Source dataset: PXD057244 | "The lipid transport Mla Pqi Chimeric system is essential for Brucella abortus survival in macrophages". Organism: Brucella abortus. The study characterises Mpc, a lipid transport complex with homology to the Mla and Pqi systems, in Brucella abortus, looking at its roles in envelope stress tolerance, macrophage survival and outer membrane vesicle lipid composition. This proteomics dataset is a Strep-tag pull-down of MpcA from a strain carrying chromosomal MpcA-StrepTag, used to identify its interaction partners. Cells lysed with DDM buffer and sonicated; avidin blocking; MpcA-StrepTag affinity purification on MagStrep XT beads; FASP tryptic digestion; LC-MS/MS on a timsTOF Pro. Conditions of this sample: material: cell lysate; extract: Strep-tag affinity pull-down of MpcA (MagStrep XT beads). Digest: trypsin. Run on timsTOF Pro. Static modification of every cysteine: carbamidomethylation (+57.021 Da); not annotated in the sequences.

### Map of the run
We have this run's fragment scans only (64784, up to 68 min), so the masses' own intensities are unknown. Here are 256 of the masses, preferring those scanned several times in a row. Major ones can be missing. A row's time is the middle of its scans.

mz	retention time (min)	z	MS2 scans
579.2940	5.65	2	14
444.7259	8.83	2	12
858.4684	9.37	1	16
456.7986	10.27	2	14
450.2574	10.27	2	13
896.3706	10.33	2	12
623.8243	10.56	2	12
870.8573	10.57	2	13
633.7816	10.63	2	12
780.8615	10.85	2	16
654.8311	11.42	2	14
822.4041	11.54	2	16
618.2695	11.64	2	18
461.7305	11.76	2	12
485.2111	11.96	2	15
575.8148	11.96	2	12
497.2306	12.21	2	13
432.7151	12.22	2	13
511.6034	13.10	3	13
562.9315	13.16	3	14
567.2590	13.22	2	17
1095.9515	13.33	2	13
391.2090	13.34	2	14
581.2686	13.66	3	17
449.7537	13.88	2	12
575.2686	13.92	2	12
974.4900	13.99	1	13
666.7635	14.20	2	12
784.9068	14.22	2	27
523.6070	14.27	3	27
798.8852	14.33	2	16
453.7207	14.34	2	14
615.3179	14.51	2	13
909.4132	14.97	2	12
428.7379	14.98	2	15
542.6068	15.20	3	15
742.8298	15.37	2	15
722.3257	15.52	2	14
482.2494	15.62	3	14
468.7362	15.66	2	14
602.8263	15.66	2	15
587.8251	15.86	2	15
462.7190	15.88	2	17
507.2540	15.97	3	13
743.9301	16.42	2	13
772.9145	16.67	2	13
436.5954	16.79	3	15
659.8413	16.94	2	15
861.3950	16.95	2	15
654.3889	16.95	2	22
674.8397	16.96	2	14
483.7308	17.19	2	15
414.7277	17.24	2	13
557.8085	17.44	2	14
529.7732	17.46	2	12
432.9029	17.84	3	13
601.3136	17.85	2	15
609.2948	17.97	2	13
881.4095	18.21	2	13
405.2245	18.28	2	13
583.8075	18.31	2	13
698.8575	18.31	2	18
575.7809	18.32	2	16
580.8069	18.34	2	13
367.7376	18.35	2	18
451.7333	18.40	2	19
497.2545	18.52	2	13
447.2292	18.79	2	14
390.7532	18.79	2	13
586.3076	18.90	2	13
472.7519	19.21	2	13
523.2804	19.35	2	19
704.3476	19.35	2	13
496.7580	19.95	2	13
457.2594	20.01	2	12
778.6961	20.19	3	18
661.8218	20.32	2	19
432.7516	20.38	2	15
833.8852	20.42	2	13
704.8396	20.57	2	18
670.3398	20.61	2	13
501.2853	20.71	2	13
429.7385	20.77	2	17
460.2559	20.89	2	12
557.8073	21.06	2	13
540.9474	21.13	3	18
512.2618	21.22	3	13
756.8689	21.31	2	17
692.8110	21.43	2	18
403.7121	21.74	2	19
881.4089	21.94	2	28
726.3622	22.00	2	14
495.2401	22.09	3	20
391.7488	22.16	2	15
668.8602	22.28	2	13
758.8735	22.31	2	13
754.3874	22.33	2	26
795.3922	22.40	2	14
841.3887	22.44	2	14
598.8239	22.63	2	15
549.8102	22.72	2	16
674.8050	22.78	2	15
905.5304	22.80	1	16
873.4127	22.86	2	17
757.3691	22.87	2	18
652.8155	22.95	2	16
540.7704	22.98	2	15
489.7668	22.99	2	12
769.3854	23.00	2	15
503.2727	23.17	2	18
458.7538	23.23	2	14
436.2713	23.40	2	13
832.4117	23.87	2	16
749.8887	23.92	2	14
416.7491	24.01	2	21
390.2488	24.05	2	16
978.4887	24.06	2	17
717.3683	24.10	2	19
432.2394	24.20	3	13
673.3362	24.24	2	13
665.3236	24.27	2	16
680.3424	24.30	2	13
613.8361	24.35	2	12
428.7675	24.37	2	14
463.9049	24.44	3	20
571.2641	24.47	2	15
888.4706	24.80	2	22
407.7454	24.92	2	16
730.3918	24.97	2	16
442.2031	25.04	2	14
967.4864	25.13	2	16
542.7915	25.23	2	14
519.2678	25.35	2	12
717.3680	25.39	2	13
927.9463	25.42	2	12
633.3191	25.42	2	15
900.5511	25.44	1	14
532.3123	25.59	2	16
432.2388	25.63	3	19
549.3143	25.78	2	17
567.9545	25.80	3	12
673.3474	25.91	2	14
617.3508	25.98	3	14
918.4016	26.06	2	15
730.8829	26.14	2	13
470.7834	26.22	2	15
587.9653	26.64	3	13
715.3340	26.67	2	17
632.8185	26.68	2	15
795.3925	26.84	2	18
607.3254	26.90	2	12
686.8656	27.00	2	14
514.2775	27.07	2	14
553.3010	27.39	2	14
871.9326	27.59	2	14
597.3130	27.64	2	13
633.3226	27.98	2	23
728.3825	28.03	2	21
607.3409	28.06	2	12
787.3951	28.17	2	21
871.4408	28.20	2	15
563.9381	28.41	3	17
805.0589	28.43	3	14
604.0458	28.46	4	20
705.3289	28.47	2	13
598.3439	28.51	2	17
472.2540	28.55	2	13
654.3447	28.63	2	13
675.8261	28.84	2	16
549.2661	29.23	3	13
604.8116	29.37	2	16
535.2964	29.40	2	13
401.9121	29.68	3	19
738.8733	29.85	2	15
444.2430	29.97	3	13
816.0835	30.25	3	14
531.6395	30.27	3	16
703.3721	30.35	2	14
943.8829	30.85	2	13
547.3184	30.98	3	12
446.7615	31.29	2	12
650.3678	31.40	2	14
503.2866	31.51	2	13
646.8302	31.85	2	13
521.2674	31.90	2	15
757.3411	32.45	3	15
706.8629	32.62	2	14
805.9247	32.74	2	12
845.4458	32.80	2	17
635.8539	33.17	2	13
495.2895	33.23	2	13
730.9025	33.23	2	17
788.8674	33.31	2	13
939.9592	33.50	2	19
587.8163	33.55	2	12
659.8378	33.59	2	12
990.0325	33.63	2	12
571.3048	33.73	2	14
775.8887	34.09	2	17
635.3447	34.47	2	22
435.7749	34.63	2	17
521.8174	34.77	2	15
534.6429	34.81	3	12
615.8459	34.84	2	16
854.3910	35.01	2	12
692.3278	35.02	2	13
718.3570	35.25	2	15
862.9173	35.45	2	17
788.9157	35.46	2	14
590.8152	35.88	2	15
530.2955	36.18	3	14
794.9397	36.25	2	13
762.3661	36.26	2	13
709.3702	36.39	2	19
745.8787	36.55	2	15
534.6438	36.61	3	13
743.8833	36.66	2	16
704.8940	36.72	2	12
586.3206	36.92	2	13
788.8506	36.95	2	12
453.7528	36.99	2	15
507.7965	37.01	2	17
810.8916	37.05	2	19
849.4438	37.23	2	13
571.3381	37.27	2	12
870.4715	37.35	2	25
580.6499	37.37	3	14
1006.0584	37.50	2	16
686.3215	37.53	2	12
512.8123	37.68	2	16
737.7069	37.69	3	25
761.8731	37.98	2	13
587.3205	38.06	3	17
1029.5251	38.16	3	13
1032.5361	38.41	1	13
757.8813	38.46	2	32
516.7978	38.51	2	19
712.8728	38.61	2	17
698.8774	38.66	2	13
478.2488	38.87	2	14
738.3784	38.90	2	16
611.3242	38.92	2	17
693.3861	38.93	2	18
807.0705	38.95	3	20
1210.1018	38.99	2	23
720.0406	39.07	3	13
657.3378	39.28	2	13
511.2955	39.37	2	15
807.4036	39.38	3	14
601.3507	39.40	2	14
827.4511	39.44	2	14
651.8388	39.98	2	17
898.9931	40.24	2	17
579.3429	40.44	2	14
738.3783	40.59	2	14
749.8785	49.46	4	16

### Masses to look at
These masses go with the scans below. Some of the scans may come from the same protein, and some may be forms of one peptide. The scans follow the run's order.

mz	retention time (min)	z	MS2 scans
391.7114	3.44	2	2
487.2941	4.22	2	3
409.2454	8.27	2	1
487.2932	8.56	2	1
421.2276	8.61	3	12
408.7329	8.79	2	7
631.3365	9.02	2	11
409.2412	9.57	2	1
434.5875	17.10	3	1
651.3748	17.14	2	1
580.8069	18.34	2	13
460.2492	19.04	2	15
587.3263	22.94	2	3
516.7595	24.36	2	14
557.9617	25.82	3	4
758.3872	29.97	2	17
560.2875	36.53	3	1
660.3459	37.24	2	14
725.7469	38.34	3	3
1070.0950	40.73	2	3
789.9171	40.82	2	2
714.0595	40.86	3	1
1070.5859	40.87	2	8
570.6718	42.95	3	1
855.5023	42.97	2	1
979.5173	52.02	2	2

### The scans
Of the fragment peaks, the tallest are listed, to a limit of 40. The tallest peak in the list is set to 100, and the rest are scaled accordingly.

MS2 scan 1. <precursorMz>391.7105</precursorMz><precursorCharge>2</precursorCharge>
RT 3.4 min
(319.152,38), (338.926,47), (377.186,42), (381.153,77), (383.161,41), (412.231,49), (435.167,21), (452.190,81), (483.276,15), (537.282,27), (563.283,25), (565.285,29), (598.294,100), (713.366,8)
Fragment assignments: internal DAGH at 381.153, y4 at 412.231, y5 at 483.276, y6 at 598.294
Top hit: ALDAGHAK
How sure: 0.90
Source protein: 31 kDa immunogenic protein (bcsP31, P0A3T3)

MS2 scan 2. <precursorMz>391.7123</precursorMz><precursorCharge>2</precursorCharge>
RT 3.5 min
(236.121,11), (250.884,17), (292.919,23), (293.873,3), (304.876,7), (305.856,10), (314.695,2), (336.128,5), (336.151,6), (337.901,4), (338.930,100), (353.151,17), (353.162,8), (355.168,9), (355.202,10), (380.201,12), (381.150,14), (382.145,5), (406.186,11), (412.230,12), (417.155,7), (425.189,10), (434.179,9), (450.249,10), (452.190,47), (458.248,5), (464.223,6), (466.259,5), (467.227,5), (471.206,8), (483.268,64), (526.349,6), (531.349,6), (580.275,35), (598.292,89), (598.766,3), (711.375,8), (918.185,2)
The same precursor as scan 1 and at about the same time. Recurring here: that scan's y4, y5 and y6.
Fragment assignments: y3 at 355.202, internal DAGH at 381.150, y4 at 412.230, y5 at 483.268, y6-H2O at 580.275, y6 at 598.292, y7 at 711.375
Top hit: ALDAGHAK
How sure: 0.99
Source protein: 31 kDa immunogenic protein (bcsP31, P0A3T3)

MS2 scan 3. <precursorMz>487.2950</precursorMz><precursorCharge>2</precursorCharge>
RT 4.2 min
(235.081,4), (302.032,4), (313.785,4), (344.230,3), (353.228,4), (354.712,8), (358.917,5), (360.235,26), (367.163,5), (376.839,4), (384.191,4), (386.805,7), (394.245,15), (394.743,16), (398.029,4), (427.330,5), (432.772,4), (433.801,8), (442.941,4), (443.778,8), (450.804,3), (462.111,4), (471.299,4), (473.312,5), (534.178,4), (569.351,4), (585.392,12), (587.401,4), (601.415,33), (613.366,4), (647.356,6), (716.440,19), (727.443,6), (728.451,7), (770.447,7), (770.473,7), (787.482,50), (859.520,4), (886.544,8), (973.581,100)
Fragment assignments: y3 at 360.235, y7²⁺ at 394.245, y7²⁺ isotope at 394.743, y8²⁺ at 443.778, y4-NH3 at 471.299, y5 at 601.415, y6 at 716.440, y7-NH3 at 770.447, y7 at 787.482, y8 at 886.544, precursor at 973.581
Top hit: SVADLKGKR
How sure: 0.99
Source protein: 31 kDa immunogenic protein (bcsP31, P0A3T3)

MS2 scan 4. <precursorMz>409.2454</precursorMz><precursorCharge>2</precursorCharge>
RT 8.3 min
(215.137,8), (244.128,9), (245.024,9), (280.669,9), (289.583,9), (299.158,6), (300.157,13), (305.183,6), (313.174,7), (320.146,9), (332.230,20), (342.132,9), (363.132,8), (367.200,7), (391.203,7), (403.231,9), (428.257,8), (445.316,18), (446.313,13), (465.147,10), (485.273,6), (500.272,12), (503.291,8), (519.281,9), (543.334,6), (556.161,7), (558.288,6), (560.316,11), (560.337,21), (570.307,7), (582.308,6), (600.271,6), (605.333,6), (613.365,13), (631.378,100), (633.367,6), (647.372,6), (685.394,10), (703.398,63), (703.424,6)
Against scan 3, this peptide measures about 156.10 Da lighter. Moved by the same mass: that scan's y5 to 445.316 (y4 here), y6 to 560.337 (y5 here), y7 to 631.378 (y6 here).
Fragment assignments: y5²⁺ at 280.669, internal ADL at 300.157, y3 at 332.230, y4 at 445.316, y5 at 560.337, y6-H2O at 613.365, y6 at 631.378
Top hit: SVADLKGK
How sure: 0.95
Source protein: 31 kDa immunogenic protein (bcsP31, P0A3T3)

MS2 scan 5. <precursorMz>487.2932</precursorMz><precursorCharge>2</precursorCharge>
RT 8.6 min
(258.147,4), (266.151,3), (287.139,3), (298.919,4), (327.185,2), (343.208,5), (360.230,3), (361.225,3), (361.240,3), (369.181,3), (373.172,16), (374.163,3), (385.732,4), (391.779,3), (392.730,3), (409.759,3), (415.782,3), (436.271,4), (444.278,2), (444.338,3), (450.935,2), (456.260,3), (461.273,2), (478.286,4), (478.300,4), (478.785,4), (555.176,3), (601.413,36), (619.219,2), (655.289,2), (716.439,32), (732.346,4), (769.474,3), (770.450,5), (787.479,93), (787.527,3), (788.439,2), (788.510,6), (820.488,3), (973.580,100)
The same precursor as scan 3, but 4 min later. Recurring here: scan 3's y3, y5, y6 and y7.
Fragment assignments: b3 at 258.147, b7-H2O²⁺ at 327.185, y3-NH3 at 343.208, y3 at 360.230, b4 at 373.172, y7-NH3²⁺ at 385.732, precursor-H2O²⁺ at 478.286, precursor-NH3²⁺ at 478.785, y5 at 601.413, y6 at 716.439, y7-H2O at 769.474, y7-NH3 at 770.450, y7 at 787.479, precursor at 973.580
Top hit: SVADLKGKR
How sure: 0.99
Source protein: 31 kDa immunogenic protein (bcsP31, P0A3T3)

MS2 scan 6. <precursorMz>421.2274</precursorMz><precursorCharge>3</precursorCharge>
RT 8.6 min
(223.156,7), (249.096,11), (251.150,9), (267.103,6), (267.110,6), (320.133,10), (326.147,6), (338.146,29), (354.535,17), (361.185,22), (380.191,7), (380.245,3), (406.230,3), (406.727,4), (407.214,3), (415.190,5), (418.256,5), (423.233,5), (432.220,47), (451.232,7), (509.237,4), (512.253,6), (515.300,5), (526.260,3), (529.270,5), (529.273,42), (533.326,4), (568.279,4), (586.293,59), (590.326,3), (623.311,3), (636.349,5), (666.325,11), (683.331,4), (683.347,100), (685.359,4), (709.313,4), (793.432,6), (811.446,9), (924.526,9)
Fragment assignments: internal HL-CO at 223.156, internal EH-H2O at 249.096, internal HL at 251.150, internal EH at 267.110, b3-H2O at 320.133, b3 at 338.146, y10³⁺ at 354.535, y3 at 361.185, internal EHL at 380.191, y8²⁺ at 406.230, b8-H2O²⁺ at 406.727, b8-NH3²⁺ at 407.214, y4-NH3 at 415.190, a4 at 423.233, y4 at 432.220, b4 at 451.232, internal PGPAGE at 509.237, y5-NH3 at 512.253, y5 at 529.273, y6-H2O at 568.279, y6 at 586.293, y7-NH3 at 666.325, y7 at 683.347, y8-H2O at 793.432, y8 at 811.446, y9 at 924.526
Top hit: AEHLKPGPAGER
How sure: 0.99
Source protein: 31 kDa immunogenic protein (bcsP31, P0A3T3)

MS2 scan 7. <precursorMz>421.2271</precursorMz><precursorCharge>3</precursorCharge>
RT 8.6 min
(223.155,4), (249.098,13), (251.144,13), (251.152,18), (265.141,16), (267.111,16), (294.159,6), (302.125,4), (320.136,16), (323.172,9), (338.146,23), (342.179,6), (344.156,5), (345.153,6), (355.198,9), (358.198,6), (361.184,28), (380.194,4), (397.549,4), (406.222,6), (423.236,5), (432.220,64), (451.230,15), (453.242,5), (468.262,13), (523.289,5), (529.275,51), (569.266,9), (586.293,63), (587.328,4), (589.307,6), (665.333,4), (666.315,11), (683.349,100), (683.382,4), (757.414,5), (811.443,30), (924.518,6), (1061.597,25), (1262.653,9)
Same precursor as scan 6 and at about the same time. The peaks in common include scan 6's y3, y4, y5, y6, y7, y8, y8²⁺ and y9.
Fragment assignments: internal HL-CO at 223.155, internal EH-H2O at 249.098, internal HL at 251.152, y5²⁺ at 265.141, internal EH at 267.111, b3-H2O at 320.136, internal PGPA at 323.172, b3 at 338.146, y7²⁺ at 342.179, y3-NH3 at 344.156, b7-H2O²⁺ at 358.198, y3 at 361.184, internal EHL at 380.194, y11³⁺ at 397.549, y8²⁺ at 406.222, a4 at 423.236, y4 at 432.220, b4 at 451.230, y5 at 529.275, y6-NH3 at 569.266, y6 at 586.293, y7-H2O at 665.333, y7-NH3 at 666.315, y7 at 683.349, y8 at 811.443, y9 at 924.518, y10 at 1061.597
Top hit: AEHLKPGPAGER
How sure: 0.99
Source protein: 31 kDa immunogenic protein (bcsP31, P0A3T3)

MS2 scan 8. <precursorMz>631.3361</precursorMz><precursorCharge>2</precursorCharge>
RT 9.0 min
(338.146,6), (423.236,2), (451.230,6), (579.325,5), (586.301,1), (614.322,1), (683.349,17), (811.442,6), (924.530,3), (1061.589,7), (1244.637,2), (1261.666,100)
Same neutral mass as scan 7, at another charge and at about the same time. The peaks in common include scan 7's b3, b4, y6, y7, y8, y9 and y10.
Fragment assignments: b3 at 338.146, a4 at 423.236, b4 at 451.230, b5 at 579.325, y6 at 586.301, y7 at 683.349, y8 at 811.442, y9 at 924.530, y10 at 1061.589, precursor at 1261.666
Top hit: AEHLKPGPAGER
How sure: 0.90
Source protein: 31 kDa immunogenic protein (bcsP31, P0A3T3)

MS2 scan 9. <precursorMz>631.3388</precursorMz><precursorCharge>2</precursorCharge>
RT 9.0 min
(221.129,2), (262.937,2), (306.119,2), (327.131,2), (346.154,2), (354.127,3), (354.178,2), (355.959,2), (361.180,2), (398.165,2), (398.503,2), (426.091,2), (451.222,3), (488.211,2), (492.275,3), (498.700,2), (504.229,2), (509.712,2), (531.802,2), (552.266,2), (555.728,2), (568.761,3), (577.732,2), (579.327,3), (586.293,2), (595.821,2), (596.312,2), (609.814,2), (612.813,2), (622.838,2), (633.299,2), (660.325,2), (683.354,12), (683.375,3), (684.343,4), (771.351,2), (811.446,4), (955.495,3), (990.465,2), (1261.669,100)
The same neutral mass as scan 6, at another charge and at about the same time. Shared peaks include that scan's b4, y3, y6, y7 and y8.
Fragment assignments: y3 at 361.180, b4 at 451.222, b5 at 579.327, y6 at 586.293, y11²⁺ at 595.821, y7 at 683.354, y8 at 811.446, precursor at 1261.669
Top hit: AEHLKPGPAGER
How sure: 0.90
Source protein: 31 kDa immunogenic protein (bcsP31, P0A3T3)

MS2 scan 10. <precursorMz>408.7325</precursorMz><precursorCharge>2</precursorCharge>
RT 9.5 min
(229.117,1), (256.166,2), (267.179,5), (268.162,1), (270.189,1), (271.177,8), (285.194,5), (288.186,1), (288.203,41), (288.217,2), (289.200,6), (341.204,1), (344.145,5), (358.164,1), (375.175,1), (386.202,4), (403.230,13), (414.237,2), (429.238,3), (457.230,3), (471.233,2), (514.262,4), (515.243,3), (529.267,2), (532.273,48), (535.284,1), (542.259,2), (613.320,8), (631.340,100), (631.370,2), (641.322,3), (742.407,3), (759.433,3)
Fragment assignments: internal VE at 229.117, b3-H2O at 267.179, b3-NH3 at 268.162, y2-NH3 at 271.177, b3 at 285.194, y2 at 288.203, internal VED at 344.145, internal EDL at 358.164, y3-NH3 at 386.202, y3 at 403.230, b4 at 414.237, internal VEDL at 457.230, y4-H2O at 514.262, y4-NH3 at 515.243, b5 at 529.267, y4 at 532.273, y5-H2O at 613.320, y5 at 631.340, y6-NH3 at 742.407, y6 at 759.433
Top hit: GKVEDLR
How sure: 0.99
Source protein: 31 kDa immunogenic protein (bcsP31, P0A3T3)

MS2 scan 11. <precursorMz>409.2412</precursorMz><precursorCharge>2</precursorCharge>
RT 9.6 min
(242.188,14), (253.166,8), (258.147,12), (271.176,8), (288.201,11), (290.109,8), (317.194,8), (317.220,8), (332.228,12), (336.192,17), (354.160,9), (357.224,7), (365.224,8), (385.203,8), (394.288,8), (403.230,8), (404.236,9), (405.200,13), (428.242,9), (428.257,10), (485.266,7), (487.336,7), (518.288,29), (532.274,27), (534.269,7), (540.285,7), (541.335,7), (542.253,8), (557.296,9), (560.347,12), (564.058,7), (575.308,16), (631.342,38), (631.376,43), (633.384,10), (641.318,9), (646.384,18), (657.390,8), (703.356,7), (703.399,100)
Same precursor as scan 4. The peaks in common include scan 4's y3, y5 and y6.
Fragment assignments: b3 at 258.147, y3 at 332.228, b7²⁺ at 336.192, y5 at 560.347, y6 at 631.376
Top hit: SVADLKGK
How sure: 0.90
Source protein: 31 kDa immunogenic protein (bcsP31, P0A3T3)
Likely co-fragmented peptide: LGKLEEK/2 at m/z 408.75, with y3 at 405.200, y4 at 518.288, b5 at 541.335, y5 at 646.384, y6 at 703.399

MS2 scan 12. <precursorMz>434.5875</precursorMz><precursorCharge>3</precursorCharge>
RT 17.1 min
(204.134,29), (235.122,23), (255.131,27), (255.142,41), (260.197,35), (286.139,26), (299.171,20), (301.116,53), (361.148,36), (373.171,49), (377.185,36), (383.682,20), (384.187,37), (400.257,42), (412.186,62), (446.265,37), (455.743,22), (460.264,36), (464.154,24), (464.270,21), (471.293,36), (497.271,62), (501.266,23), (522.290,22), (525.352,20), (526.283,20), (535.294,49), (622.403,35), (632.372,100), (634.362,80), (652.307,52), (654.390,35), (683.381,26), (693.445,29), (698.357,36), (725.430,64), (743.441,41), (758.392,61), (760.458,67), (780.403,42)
Fragment assignments: y2 at 260.197, internal ANI at 299.171, internal DAN at 301.116, b4-NH3 at 412.186, y4 at 446.265, b9²⁺ at 464.270, y6 at 632.372, y7-NH3 at 743.441, y7 at 760.458
Top hit: KDANIKSVADLK
How sure: 0.90
Source protein: 31 kDa immunogenic protein (bcsP31, P0A3T3)

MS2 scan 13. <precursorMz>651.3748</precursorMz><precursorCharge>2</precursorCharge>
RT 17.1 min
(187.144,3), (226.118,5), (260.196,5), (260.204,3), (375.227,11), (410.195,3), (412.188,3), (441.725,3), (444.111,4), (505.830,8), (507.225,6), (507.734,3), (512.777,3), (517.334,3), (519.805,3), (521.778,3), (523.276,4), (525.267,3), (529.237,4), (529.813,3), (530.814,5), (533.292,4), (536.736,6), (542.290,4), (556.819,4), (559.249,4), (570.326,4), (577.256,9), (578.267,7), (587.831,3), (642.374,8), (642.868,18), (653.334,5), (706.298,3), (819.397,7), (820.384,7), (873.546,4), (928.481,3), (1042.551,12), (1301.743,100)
Fragment assignments: b2-H2O at 226.118, y2 at 260.196, y3 at 375.227, b4-NH3 at 412.188, b10-H2O²⁺ at 512.777, b10²⁺ at 521.778, b5-NH3 at 525.267, y10²⁺ at 529.813, b5 at 542.290, precursor-H2O²⁺ at 642.374, precursor-NH3²⁺ at 642.868, y8 at 873.546, b10 at 1042.551, precursor at 1301.743
Top hit: KDANIKSVADLK
How sure: 0.90
Source protein: 31 kDa immunogenic protein (bcsP31, P0A3T3)

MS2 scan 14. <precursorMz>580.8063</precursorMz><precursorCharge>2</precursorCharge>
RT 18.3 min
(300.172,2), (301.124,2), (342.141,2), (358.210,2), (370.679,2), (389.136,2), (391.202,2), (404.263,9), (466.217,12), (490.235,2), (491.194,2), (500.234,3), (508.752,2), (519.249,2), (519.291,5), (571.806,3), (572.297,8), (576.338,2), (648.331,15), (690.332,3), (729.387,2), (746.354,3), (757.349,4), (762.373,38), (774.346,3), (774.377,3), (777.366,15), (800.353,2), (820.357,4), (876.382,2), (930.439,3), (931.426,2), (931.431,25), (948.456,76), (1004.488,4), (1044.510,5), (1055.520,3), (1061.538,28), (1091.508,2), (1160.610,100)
Fragment assignments: internal LW at 300.172, y3 at 404.263, y7-NH3²⁺ at 466.217, y4 at 519.291, precursor-H2O²⁺ at 571.806, precursor-NH3²⁺ at 572.297, y5 at 648.331, b6 at 757.349, y6 at 762.373, y7-H2O at 930.439, y7-NH3 at 931.426, y7 at 948.456, y8-NH3 at 1044.510, y8 at 1061.538, precursor at 1160.610
Top hit: VLWNEDTRK
How sure: 0.99
Source protein: 31 kDa immunogenic protein (bcsP31, P0A3T3)

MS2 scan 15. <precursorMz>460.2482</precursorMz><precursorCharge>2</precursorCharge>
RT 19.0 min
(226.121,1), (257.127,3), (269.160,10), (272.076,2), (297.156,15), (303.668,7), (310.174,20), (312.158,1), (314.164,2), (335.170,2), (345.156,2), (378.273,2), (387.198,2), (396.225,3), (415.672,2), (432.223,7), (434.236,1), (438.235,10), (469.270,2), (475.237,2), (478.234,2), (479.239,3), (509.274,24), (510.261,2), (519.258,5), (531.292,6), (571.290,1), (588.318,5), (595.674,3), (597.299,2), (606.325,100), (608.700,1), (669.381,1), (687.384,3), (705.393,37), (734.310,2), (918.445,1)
Fragment assignments: internal PAG at 226.121, internal PAGA at 297.156, y6²⁺ at 303.668, y2 at 310.174, y4 at 438.235, y5 at 509.274, y6 at 606.325, y7 at 705.393
Top hit: DVVPAGAYK
How sure: 0.99
Source protein: 31 kDa immunogenic protein (bcsP31, P0A3T3)

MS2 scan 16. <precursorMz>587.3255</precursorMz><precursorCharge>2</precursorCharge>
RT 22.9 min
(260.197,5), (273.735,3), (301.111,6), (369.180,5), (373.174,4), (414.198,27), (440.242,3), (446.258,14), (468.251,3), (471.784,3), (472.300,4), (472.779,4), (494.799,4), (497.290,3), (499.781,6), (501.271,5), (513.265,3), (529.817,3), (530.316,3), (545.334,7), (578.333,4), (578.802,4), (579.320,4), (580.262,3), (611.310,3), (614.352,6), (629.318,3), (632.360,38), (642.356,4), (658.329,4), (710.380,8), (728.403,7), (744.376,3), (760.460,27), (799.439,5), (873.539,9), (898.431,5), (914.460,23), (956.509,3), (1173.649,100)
Relative to scan 13, the neutral mass is about 128.10 Da lighter. Shared peaks include scan 13's y2, y8 and y10²⁺. Moved by the same mass: scan 13's b5 to 414.198 (b4 here), b10 to 914.460 (b9 here).
Fragment assignments: y2 at 260.197, b3 at 301.111, internal SVAD at 373.174, b4 at 414.198, y4 at 446.258, y10²⁺ at 529.817, y10²⁺ isotope at 530.316, y5 at 545.334, precursor-H2O²⁺ at 578.333, b6-H2O at 611.310, y6-H2O at 614.352, b6 at 629.318, y6 at 632.360, b7-H2O at 710.380, b7 at 728.403, y7 at 760.460, b8 at 799.439, y8 at 873.539, b9 at 914.460, precursor at 1173.649
Top hit: DANIKSVADLK
How sure: 0.99
Source protein: 31 kDa immunogenic protein (bcsP31, P0A3T3)

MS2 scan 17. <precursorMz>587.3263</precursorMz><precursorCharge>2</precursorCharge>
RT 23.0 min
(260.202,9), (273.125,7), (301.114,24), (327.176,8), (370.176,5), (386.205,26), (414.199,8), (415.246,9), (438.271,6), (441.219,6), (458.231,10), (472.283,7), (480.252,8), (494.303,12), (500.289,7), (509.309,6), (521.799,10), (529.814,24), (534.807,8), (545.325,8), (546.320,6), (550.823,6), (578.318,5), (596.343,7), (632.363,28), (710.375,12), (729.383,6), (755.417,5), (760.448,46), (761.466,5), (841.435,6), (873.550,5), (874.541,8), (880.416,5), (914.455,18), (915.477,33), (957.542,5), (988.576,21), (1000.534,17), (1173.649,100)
The same precursor as scan 16 and at about the same time. Recurring here: scan 16's b3, b4, b9, y5, y6, y7, y8 and y10²⁺.
Fragment assignments: a3 at 273.125, b3 at 301.114, a4 at 386.205, b4 at 414.199, y9²⁺ at 494.303, y10²⁺ at 529.814, y5 at 545.325, precursor-H2O²⁺ at 578.318, y6 at 632.363, b7-H2O at 710.375, y7 at 760.448, y8 at 873.550, b9 at 914.455, precursor at 1173.649
Top hit: DANIKSVADLK
How sure: 0.99
Source protein: 31 kDa immunogenic protein (bcsP31, P0A3T3)

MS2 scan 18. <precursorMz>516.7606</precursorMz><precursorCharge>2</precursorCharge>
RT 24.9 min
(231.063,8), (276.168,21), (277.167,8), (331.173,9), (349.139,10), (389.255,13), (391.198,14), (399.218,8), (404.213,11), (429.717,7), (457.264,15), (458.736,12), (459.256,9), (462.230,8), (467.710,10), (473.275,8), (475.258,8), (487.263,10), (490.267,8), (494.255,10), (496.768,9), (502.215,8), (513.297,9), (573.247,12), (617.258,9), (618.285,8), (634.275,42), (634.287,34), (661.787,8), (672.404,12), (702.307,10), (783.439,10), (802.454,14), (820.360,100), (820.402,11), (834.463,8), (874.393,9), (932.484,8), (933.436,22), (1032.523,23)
Compared with scan 14, this peptide measures about 128.09 Da lighter. Moved by the same mass: scan 14's y3 to 276.168 (y2 here), y4 to 391.198 (y3 here), y6 to 634.275 (y5 here), y7 to 820.360 (y6 here), y8 to 933.436 (y7 here).
Fragment assignments: y2 at 276.168, y3 at 391.198, y5-NH3 at 617.258, y5 at 634.275, y6 at 820.360, y7 at 933.436
Top hit: VLWNEDTR
How sure: 0.99
Source protein: 31 kDa immunogenic protein (bcsP31, P0A3T3)

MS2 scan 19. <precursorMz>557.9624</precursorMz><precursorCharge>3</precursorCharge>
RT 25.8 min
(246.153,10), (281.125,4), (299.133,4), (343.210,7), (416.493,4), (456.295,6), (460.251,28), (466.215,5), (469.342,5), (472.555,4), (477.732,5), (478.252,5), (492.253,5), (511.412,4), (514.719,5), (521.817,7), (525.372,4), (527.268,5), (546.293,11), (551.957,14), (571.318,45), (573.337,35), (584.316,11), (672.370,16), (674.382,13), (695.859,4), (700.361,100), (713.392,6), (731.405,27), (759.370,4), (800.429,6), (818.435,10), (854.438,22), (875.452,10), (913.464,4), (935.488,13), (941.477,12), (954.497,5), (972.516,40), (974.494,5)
Fragment assignments: y2 at 246.153, internal PGSG at 299.133, b3 at 343.210, b4 at 456.295, y4 at 460.251, y10-NH3²⁺ at 478.252, precursor-H2O³⁺ at 551.957, b5 at 571.318, y5 at 573.337, a6 at 672.370, y6 at 674.382, b6 at 700.361, y7-H2O at 713.392, y7 at 731.405, y8-H2O at 800.429, y8 at 818.435, b8 at 854.438, y9 at 875.452, b9 at 941.477, y10-H2O at 954.497, y10 at 972.516
Top hit: RVSLDEPGSGTIVDAR
How sure: 0.99
Source protein: 31 kDa immunogenic protein (bcsP31, P0A3T3)

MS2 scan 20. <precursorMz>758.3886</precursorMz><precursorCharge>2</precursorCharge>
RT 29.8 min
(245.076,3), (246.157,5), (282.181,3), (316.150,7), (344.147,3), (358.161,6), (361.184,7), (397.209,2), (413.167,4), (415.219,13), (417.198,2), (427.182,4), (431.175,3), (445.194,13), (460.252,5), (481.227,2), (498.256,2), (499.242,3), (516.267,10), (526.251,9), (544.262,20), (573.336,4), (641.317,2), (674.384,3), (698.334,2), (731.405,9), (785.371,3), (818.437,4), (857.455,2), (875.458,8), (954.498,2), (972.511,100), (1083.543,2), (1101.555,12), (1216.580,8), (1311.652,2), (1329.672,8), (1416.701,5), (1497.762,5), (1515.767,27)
Compared with scan 19, this peptide measures about 156.10 Da lighter. Recurring here: scan 19's y2, y4, y5, y6, y7, y8, y9 and y10. Moved by the same mass: scan 19's b5 to 415.219 (b4 here), b6 to 544.262 (b5 here), b8 to 698.334 (b7 here), b9 to 785.371 (b8 here).
Fragment assignments: internal DE at 245.076, y2 at 246.157, b3-H2O at 282.181, internal SLD at 316.150, internal LDE at 358.161, y3 at 361.184, b4-H2O at 397.209, b4 at 415.219, internal SLDE at 445.194, y4 at 460.252, a5 at 516.267, b5-H2O at 526.251, b5 at 544.262, y5 at 573.336, b6 at 641.317, y6 at 674.384, b7 at 698.334, y7 at 731.405, b8 at 785.371, y8 at 818.437, y9-H2O at 857.455, y9 at 875.458, y10-H2O at 954.498, y10 at 972.511, y11-H2O at 1083.543, y11 at 1101.555, y12 at 1216.580, y13-H2O at 1311.652, y13 at 1329.672, y14 at 1416.701, precursor at 1515.767
Top hit: VSLDEPGSGTIVDAR
How sure: 0.99
Source protein: 31 kDa immunogenic protein (bcsP31, P0A3T3)

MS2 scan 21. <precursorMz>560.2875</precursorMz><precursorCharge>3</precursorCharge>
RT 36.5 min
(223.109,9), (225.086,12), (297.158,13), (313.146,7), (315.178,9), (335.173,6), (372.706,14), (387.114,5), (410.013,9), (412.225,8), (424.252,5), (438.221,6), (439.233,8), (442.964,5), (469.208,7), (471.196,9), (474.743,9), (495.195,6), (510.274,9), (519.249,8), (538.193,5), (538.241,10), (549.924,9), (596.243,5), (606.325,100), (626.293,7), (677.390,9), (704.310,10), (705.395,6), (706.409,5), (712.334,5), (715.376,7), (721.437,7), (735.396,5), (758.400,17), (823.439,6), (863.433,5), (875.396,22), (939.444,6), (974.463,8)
Fragment assignments: a2 at 223.109, internal PAGA at 297.158, internal SFFS at 469.208, internal FFSK at 510.274, y6 at 606.325, y7 at 705.395, y14²⁺ at 758.400, b7 at 875.396, b8 at 974.463
Top hit: YSFFSKDVVPAGAYK
How sure: 0.90
Source protein: 31 kDa immunogenic protein (bcsP31, P0A3T3)

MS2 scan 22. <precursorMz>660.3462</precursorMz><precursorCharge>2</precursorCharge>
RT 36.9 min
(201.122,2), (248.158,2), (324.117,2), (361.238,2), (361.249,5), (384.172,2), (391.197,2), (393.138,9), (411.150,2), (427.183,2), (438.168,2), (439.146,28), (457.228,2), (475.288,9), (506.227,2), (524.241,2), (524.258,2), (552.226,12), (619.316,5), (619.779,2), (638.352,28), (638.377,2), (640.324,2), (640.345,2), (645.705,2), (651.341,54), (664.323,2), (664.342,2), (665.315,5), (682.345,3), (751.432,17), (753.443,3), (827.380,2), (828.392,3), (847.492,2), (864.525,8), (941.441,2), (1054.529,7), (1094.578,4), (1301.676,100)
Fragment assignments: y2 at 248.158, b3-NH3 at 324.117, y3 at 361.249, internal IYN at 391.197, b4-H2O at 438.168, b4-NH3 at 439.146, internal DDLI at 457.228, y4 at 475.288, b5-NH3 at 552.226, y5 at 638.352, precursor-H2O²⁺ at 651.341, b6-H2O at 664.323, b6-NH3 at 665.315, b6 at 682.345, y6 at 751.432, b7-H2O at 827.380, b7-NH3 at 828.392, y7-NH3 at 847.492, y7 at 864.525, b8-H2O at 941.441, b9-H2O at 1054.529, y9 at 1094.578
Top hit: QPDDLIYNITK
How sure: 0.99
Source protein: 31 kDa immunogenic protein (bcsP31, P0A3T3)

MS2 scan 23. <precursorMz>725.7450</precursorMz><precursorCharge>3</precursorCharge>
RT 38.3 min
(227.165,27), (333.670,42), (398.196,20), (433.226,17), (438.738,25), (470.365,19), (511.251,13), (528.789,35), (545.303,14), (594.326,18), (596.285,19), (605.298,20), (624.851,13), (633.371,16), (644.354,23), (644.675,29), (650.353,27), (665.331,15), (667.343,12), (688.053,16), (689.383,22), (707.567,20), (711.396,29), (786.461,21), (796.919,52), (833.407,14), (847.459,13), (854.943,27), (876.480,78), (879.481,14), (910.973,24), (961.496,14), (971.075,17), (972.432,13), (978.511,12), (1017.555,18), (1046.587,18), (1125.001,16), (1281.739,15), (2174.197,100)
Fragment assignments: y6²⁺ at 333.670, y8²⁺ at 438.738, y19³⁺ at 650.353, y20³⁺ at 688.053, y16²⁺ at 796.919, y8 at 876.480, y18²⁺ at 910.973, y10 at 1046.587, b13-H2O at 1281.739
Top hit: LIKLDSATSSLGIPLHPGAER
How sure: 0.90
Source protein: 31 kDa immunogenic protein (bcsP31, P0A3T3)

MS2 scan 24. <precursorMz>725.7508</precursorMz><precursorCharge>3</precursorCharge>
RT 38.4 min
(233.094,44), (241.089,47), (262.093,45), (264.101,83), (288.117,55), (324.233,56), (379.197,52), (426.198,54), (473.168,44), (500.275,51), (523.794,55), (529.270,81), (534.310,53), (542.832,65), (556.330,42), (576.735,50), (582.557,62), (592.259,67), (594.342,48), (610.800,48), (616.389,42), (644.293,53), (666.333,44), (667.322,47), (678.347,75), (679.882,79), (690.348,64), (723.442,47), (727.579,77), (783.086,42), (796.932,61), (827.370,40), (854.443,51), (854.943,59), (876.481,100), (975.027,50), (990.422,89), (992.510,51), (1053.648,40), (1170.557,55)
Fragment assignments: internal IPL at 324.233, b10-NH3²⁺ at 500.275, y10²⁺ at 523.794, y5 at 529.270, b11-H2O²⁺ at 556.330, y6 at 666.333, b7-H2O at 723.442, y16²⁺ at 796.932, y17²⁺ at 854.443, y17²⁺ isotope at 854.943, y8 at 876.481, y19²⁺ at 975.027
Top hit: LIKLDSATSSLGIPLHPGAER
How sure: 0.90
Source protein: 31 kDa immunogenic protein (bcsP31, P0A3T3)

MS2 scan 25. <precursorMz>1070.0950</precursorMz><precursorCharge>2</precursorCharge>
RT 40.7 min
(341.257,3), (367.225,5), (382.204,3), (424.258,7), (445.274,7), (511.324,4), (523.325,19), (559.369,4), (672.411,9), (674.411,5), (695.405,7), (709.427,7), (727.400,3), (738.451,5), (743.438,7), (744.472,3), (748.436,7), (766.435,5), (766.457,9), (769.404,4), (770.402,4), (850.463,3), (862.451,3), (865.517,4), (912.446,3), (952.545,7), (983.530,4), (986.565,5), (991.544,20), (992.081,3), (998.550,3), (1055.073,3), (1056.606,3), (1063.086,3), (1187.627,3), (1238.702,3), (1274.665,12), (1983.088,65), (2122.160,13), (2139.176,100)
Fragment assignments: b5 at 424.258, y4 at 445.274, b6 at 523.325, y6 at 672.411, b8 at 695.405, a9 at 738.451, y7 at 743.438, b9-H2O at 748.436, b9 at 766.435, b10 at 865.517, b11 at 952.545, y21-NH3²⁺ at 983.530, y10 at 986.565, y12 at 1187.627, y13 at 1274.665, y21 at 1983.088, precursor at 2139.176
Top hit: GVPGLVATAVSSNGSVANINAIK
How sure: 0.99
Source protein: 31 kDa immunogenic protein (bcsP31, P0A3T3)

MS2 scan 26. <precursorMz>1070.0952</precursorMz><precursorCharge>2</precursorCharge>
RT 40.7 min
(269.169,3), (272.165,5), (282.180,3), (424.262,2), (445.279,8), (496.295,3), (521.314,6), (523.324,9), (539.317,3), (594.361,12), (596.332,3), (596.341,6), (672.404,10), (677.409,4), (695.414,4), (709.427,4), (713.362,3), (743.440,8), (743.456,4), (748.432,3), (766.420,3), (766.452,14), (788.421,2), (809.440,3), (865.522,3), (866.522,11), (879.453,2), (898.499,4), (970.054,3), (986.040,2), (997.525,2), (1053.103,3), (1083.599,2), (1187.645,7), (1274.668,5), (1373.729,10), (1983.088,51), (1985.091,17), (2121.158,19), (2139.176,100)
Same precursor as scan 25 and at about the same time. Recurring here: that scan's b9, b10, y4, y6, y7, y12, y13 and y21.
Fragment assignments: b5 at 424.262, y4 at 445.279, b6 at 523.324, internal PGLVAT at 539.317, b7 at 594.361, y6 at 672.404, b8-H2O at 677.409, b8 at 695.414, y7 at 743.440, b9-H2O at 748.432, b9 at 766.452, b10 at 865.522, y11-NH3 at 1083.599, y12 at 1187.645, y13 at 1274.668, y14 at 1373.729, y21 at 1983.088, precursor at 2139.176
Top hit: GVPGLVATAVSSNGSVANINAIK
How sure: 0.99
Source protein: 31 kDa immunogenic protein (bcsP31, P0A3T3)

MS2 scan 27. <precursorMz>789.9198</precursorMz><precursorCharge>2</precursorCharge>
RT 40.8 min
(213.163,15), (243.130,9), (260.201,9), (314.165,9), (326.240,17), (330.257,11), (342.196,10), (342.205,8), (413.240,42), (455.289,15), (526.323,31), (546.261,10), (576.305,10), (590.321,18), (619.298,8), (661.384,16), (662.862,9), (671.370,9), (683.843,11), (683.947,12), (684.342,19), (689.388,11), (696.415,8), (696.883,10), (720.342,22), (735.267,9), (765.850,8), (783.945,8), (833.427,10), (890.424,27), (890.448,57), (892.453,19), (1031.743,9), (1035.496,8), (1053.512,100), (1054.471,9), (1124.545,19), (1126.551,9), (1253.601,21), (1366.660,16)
Fragment assignments: b2 at 213.163, y2 at 260.201, b3 at 326.240, internal VLE at 342.205, internal VLEA at 413.240, b4 at 455.289, b5 at 526.323, y5 at 619.298, b6-H2O at 671.370, y12²⁺ at 683.843, y12²⁺ isotope at 684.342, b6 at 689.388, y6 at 720.342, y7 at 833.427, y8 at 890.448, y9-H2O at 1035.496, y9 at 1053.512, y10 at 1124.545, y11 at 1253.601, y12 at 1366.660
Top hit: IVLEAYGLTEDDIK
How sure: 0.99
Source protein: 31 kDa immunogenic protein (bcsP31, P0A3T3)

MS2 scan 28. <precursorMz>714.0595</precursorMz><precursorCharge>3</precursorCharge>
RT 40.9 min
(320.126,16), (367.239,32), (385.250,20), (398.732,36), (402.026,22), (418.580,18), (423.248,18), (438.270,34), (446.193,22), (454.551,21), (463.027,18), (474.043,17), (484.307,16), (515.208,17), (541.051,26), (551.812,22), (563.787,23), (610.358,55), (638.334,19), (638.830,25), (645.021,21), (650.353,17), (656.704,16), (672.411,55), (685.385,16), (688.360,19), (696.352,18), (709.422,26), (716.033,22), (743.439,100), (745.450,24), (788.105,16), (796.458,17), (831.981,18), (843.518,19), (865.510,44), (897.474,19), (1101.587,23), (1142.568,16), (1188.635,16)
Compared with scan 26, the neutral mass is about 0.98 Da heavier. The peaks in common include that scan's b10, y6 and y7. Shifted by that mass: that scan's y12 to 1188.635.
Fragment assignments: internal PGLVA at 438.270, y13²⁺ at 638.334, y13²⁺ isotope at 638.830, y6 at 672.411, y7 at 743.439, b10 at 865.510, y11 at 1101.587, y12 at 1188.635
Top hit: GVPGLVATAVSSN(deam)GSVANINAIK
How sure: 0.55
Source protein: 31 kDa immunogenic protein (bcsP31, P0A3T3), if the peptide is right

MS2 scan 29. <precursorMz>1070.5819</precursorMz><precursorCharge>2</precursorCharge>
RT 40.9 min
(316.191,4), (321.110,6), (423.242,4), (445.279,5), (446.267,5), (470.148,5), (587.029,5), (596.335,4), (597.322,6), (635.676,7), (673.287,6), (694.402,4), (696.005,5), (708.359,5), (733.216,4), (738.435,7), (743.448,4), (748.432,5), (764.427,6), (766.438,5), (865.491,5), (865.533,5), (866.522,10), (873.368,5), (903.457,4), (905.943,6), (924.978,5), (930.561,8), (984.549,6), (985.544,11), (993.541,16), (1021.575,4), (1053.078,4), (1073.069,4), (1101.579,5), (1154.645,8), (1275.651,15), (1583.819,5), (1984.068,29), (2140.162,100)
Relative to scan 26, this peptide measures about 0.97 Da heavier. Recurring here: that scan's b9, y4 and y7. Moved by the same mass: that scan's y13 to 1275.651, y21 to 1984.068.
Fragment assignments: y4 at 445.279, y7 at 743.448, b9-H2O at 748.432, b9 at 766.438, b12-H2O at 1021.575, y11 at 1101.579, y13 at 1275.651, y21 at 1984.068, precursor at 2140.162
Top hit: GVPGLVATAVSSN(deam)GSVANINAIK
How sure: 0.70
Source protein: 31 kDa immunogenic protein (bcsP31, P0A3T3), if the peptide is right

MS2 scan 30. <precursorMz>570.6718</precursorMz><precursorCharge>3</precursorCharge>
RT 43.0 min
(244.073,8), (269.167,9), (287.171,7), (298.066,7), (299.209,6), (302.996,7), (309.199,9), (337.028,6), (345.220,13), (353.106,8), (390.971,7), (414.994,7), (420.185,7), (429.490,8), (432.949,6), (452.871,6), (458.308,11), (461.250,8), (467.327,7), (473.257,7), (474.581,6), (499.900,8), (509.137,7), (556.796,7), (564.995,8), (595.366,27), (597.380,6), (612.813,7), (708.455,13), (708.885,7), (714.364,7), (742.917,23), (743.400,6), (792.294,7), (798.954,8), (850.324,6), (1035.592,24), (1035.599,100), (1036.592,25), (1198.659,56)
Fragment assignments: y3 at 345.220, y4 at 458.308, precursor-NH3³⁺ at 564.995, y5 at 595.366, y6 at 708.455, y14²⁺ at 798.954, y9 at 1035.592, y9 isotope at 1036.592, y10 at 1198.659
Top hit: LLATLYPETIHIVAR
How sure: 0.99
Source protein: 31 kDa immunogenic protein (bcsP31, P0A3T3)

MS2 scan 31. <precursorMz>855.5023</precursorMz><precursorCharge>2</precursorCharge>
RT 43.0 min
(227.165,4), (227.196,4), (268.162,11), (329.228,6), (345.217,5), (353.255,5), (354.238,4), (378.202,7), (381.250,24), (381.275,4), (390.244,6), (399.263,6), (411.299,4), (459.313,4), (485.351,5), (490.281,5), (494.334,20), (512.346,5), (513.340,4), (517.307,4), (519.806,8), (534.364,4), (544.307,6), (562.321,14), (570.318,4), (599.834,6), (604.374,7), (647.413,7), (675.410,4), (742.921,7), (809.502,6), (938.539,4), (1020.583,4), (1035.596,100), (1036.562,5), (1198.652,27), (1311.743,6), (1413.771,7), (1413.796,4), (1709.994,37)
Fragment assignments: internal TLY at 378.202, b4-H2O at 381.250, b4 at 399.263, b5-H2O at 494.334, b5 at 512.346, y10²⁺ at 599.834, a6 at 647.413, b6 at 675.410, y7 at 809.502, y8 at 938.539, y9 at 1035.596, y10 at 1198.652, y11 at 1311.743, precursor at 1709.994
Top hit: LLATLYPETIHIVAR
How sure: 0.90
Source protein: 31 kDa immunogenic protein (bcsP31, P0A3T3)

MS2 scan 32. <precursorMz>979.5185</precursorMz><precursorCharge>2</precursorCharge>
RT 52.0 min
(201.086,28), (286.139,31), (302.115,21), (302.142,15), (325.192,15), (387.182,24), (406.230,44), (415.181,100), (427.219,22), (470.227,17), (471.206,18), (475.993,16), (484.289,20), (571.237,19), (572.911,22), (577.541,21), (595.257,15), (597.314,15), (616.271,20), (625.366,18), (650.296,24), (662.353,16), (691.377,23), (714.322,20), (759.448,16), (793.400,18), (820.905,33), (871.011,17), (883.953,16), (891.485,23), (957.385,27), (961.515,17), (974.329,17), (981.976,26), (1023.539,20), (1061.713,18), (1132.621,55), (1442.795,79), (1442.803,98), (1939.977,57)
Fragment assignments: b3 at 286.139, y4 at 406.230, b4 at 415.181, y6 at 691.377, b7 at 714.322, y9 at 961.515, y14 at 1442.803
Top hit: DVAETPTLAVAAQWVTSAK
How sure: 0.90
Source protein: 31 kDa immunogenic protein (bcsP31, P0A3T3)

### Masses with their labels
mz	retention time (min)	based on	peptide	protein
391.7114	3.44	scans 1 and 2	ALDAGHAK	bcsP31
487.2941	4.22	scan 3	SVADLKGKR	bcsP31
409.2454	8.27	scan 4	SVADLKGK	bcsP31
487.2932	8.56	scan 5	SVADLKGKR	bcsP31
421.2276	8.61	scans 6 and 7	AEHLKPGPAGER	bcsP31
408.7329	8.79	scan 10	GKVEDLR	bcsP31
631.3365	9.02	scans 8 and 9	AEHLKPGPAGER	bcsP31
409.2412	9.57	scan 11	SVADLKGK	bcsP31
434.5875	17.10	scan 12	KDANIKSVADLK	bcsP31
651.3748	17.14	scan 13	KDANIKSVADLK	bcsP31
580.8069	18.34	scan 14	VLWNEDTRK	bcsP31
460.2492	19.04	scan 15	DVVPAGAYK	bcsP31
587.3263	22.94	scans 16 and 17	DANIKSVADLK	bcsP31
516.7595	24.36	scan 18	VLWNEDTR	bcsP31
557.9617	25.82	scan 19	RVSLDEPGSGTIVDAR	bcsP31
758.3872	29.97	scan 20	VSLDEPGSGTIVDAR	bcsP31
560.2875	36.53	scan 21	YSFFSKDVVPAGAYK	bcsP31
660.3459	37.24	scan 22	QPDDLIYNITK	bcsP31
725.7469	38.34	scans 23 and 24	LIKLDSATSSLGIPLHPGAER	bcsP31
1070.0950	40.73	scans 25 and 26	GVPGLVATAVSSNGSVANINAIK	bcsP31
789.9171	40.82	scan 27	IVLEAYGLTEDDIK	bcsP31
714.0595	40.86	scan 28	GVPGLVATAVSSN(deam)GSVANINAIK (uncertain)	bcsP31, if the peptide is right
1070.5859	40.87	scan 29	GVPGLVATAVSSN(deam)GSVANINAIK (uncertain)	bcsP31, if the peptide is right
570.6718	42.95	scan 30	LLATLYPETIHIVAR	bcsP31
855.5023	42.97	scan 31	LLATLYPETIHIVAR	bcsP31
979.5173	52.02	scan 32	DVAETPTLAVAAQWVTSAK	bcsP31

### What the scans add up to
- Scans 1, 2, 3, 4, 5, 6, 7, 8, 9, 10, 11, 12, 13, 14, 15, 16, 17, 18, 19, 20, 21, 22, 23, 24, 25, 26, 27, 30, 31 and 32: 19 peptides of 31 kDa immunogenic protein (bcsP31, P0A3T3). These scans cover residues 63-85, 113-190, 236-297 and 300-320 of its 329 residues. Scans 28 and 29 may belong here too.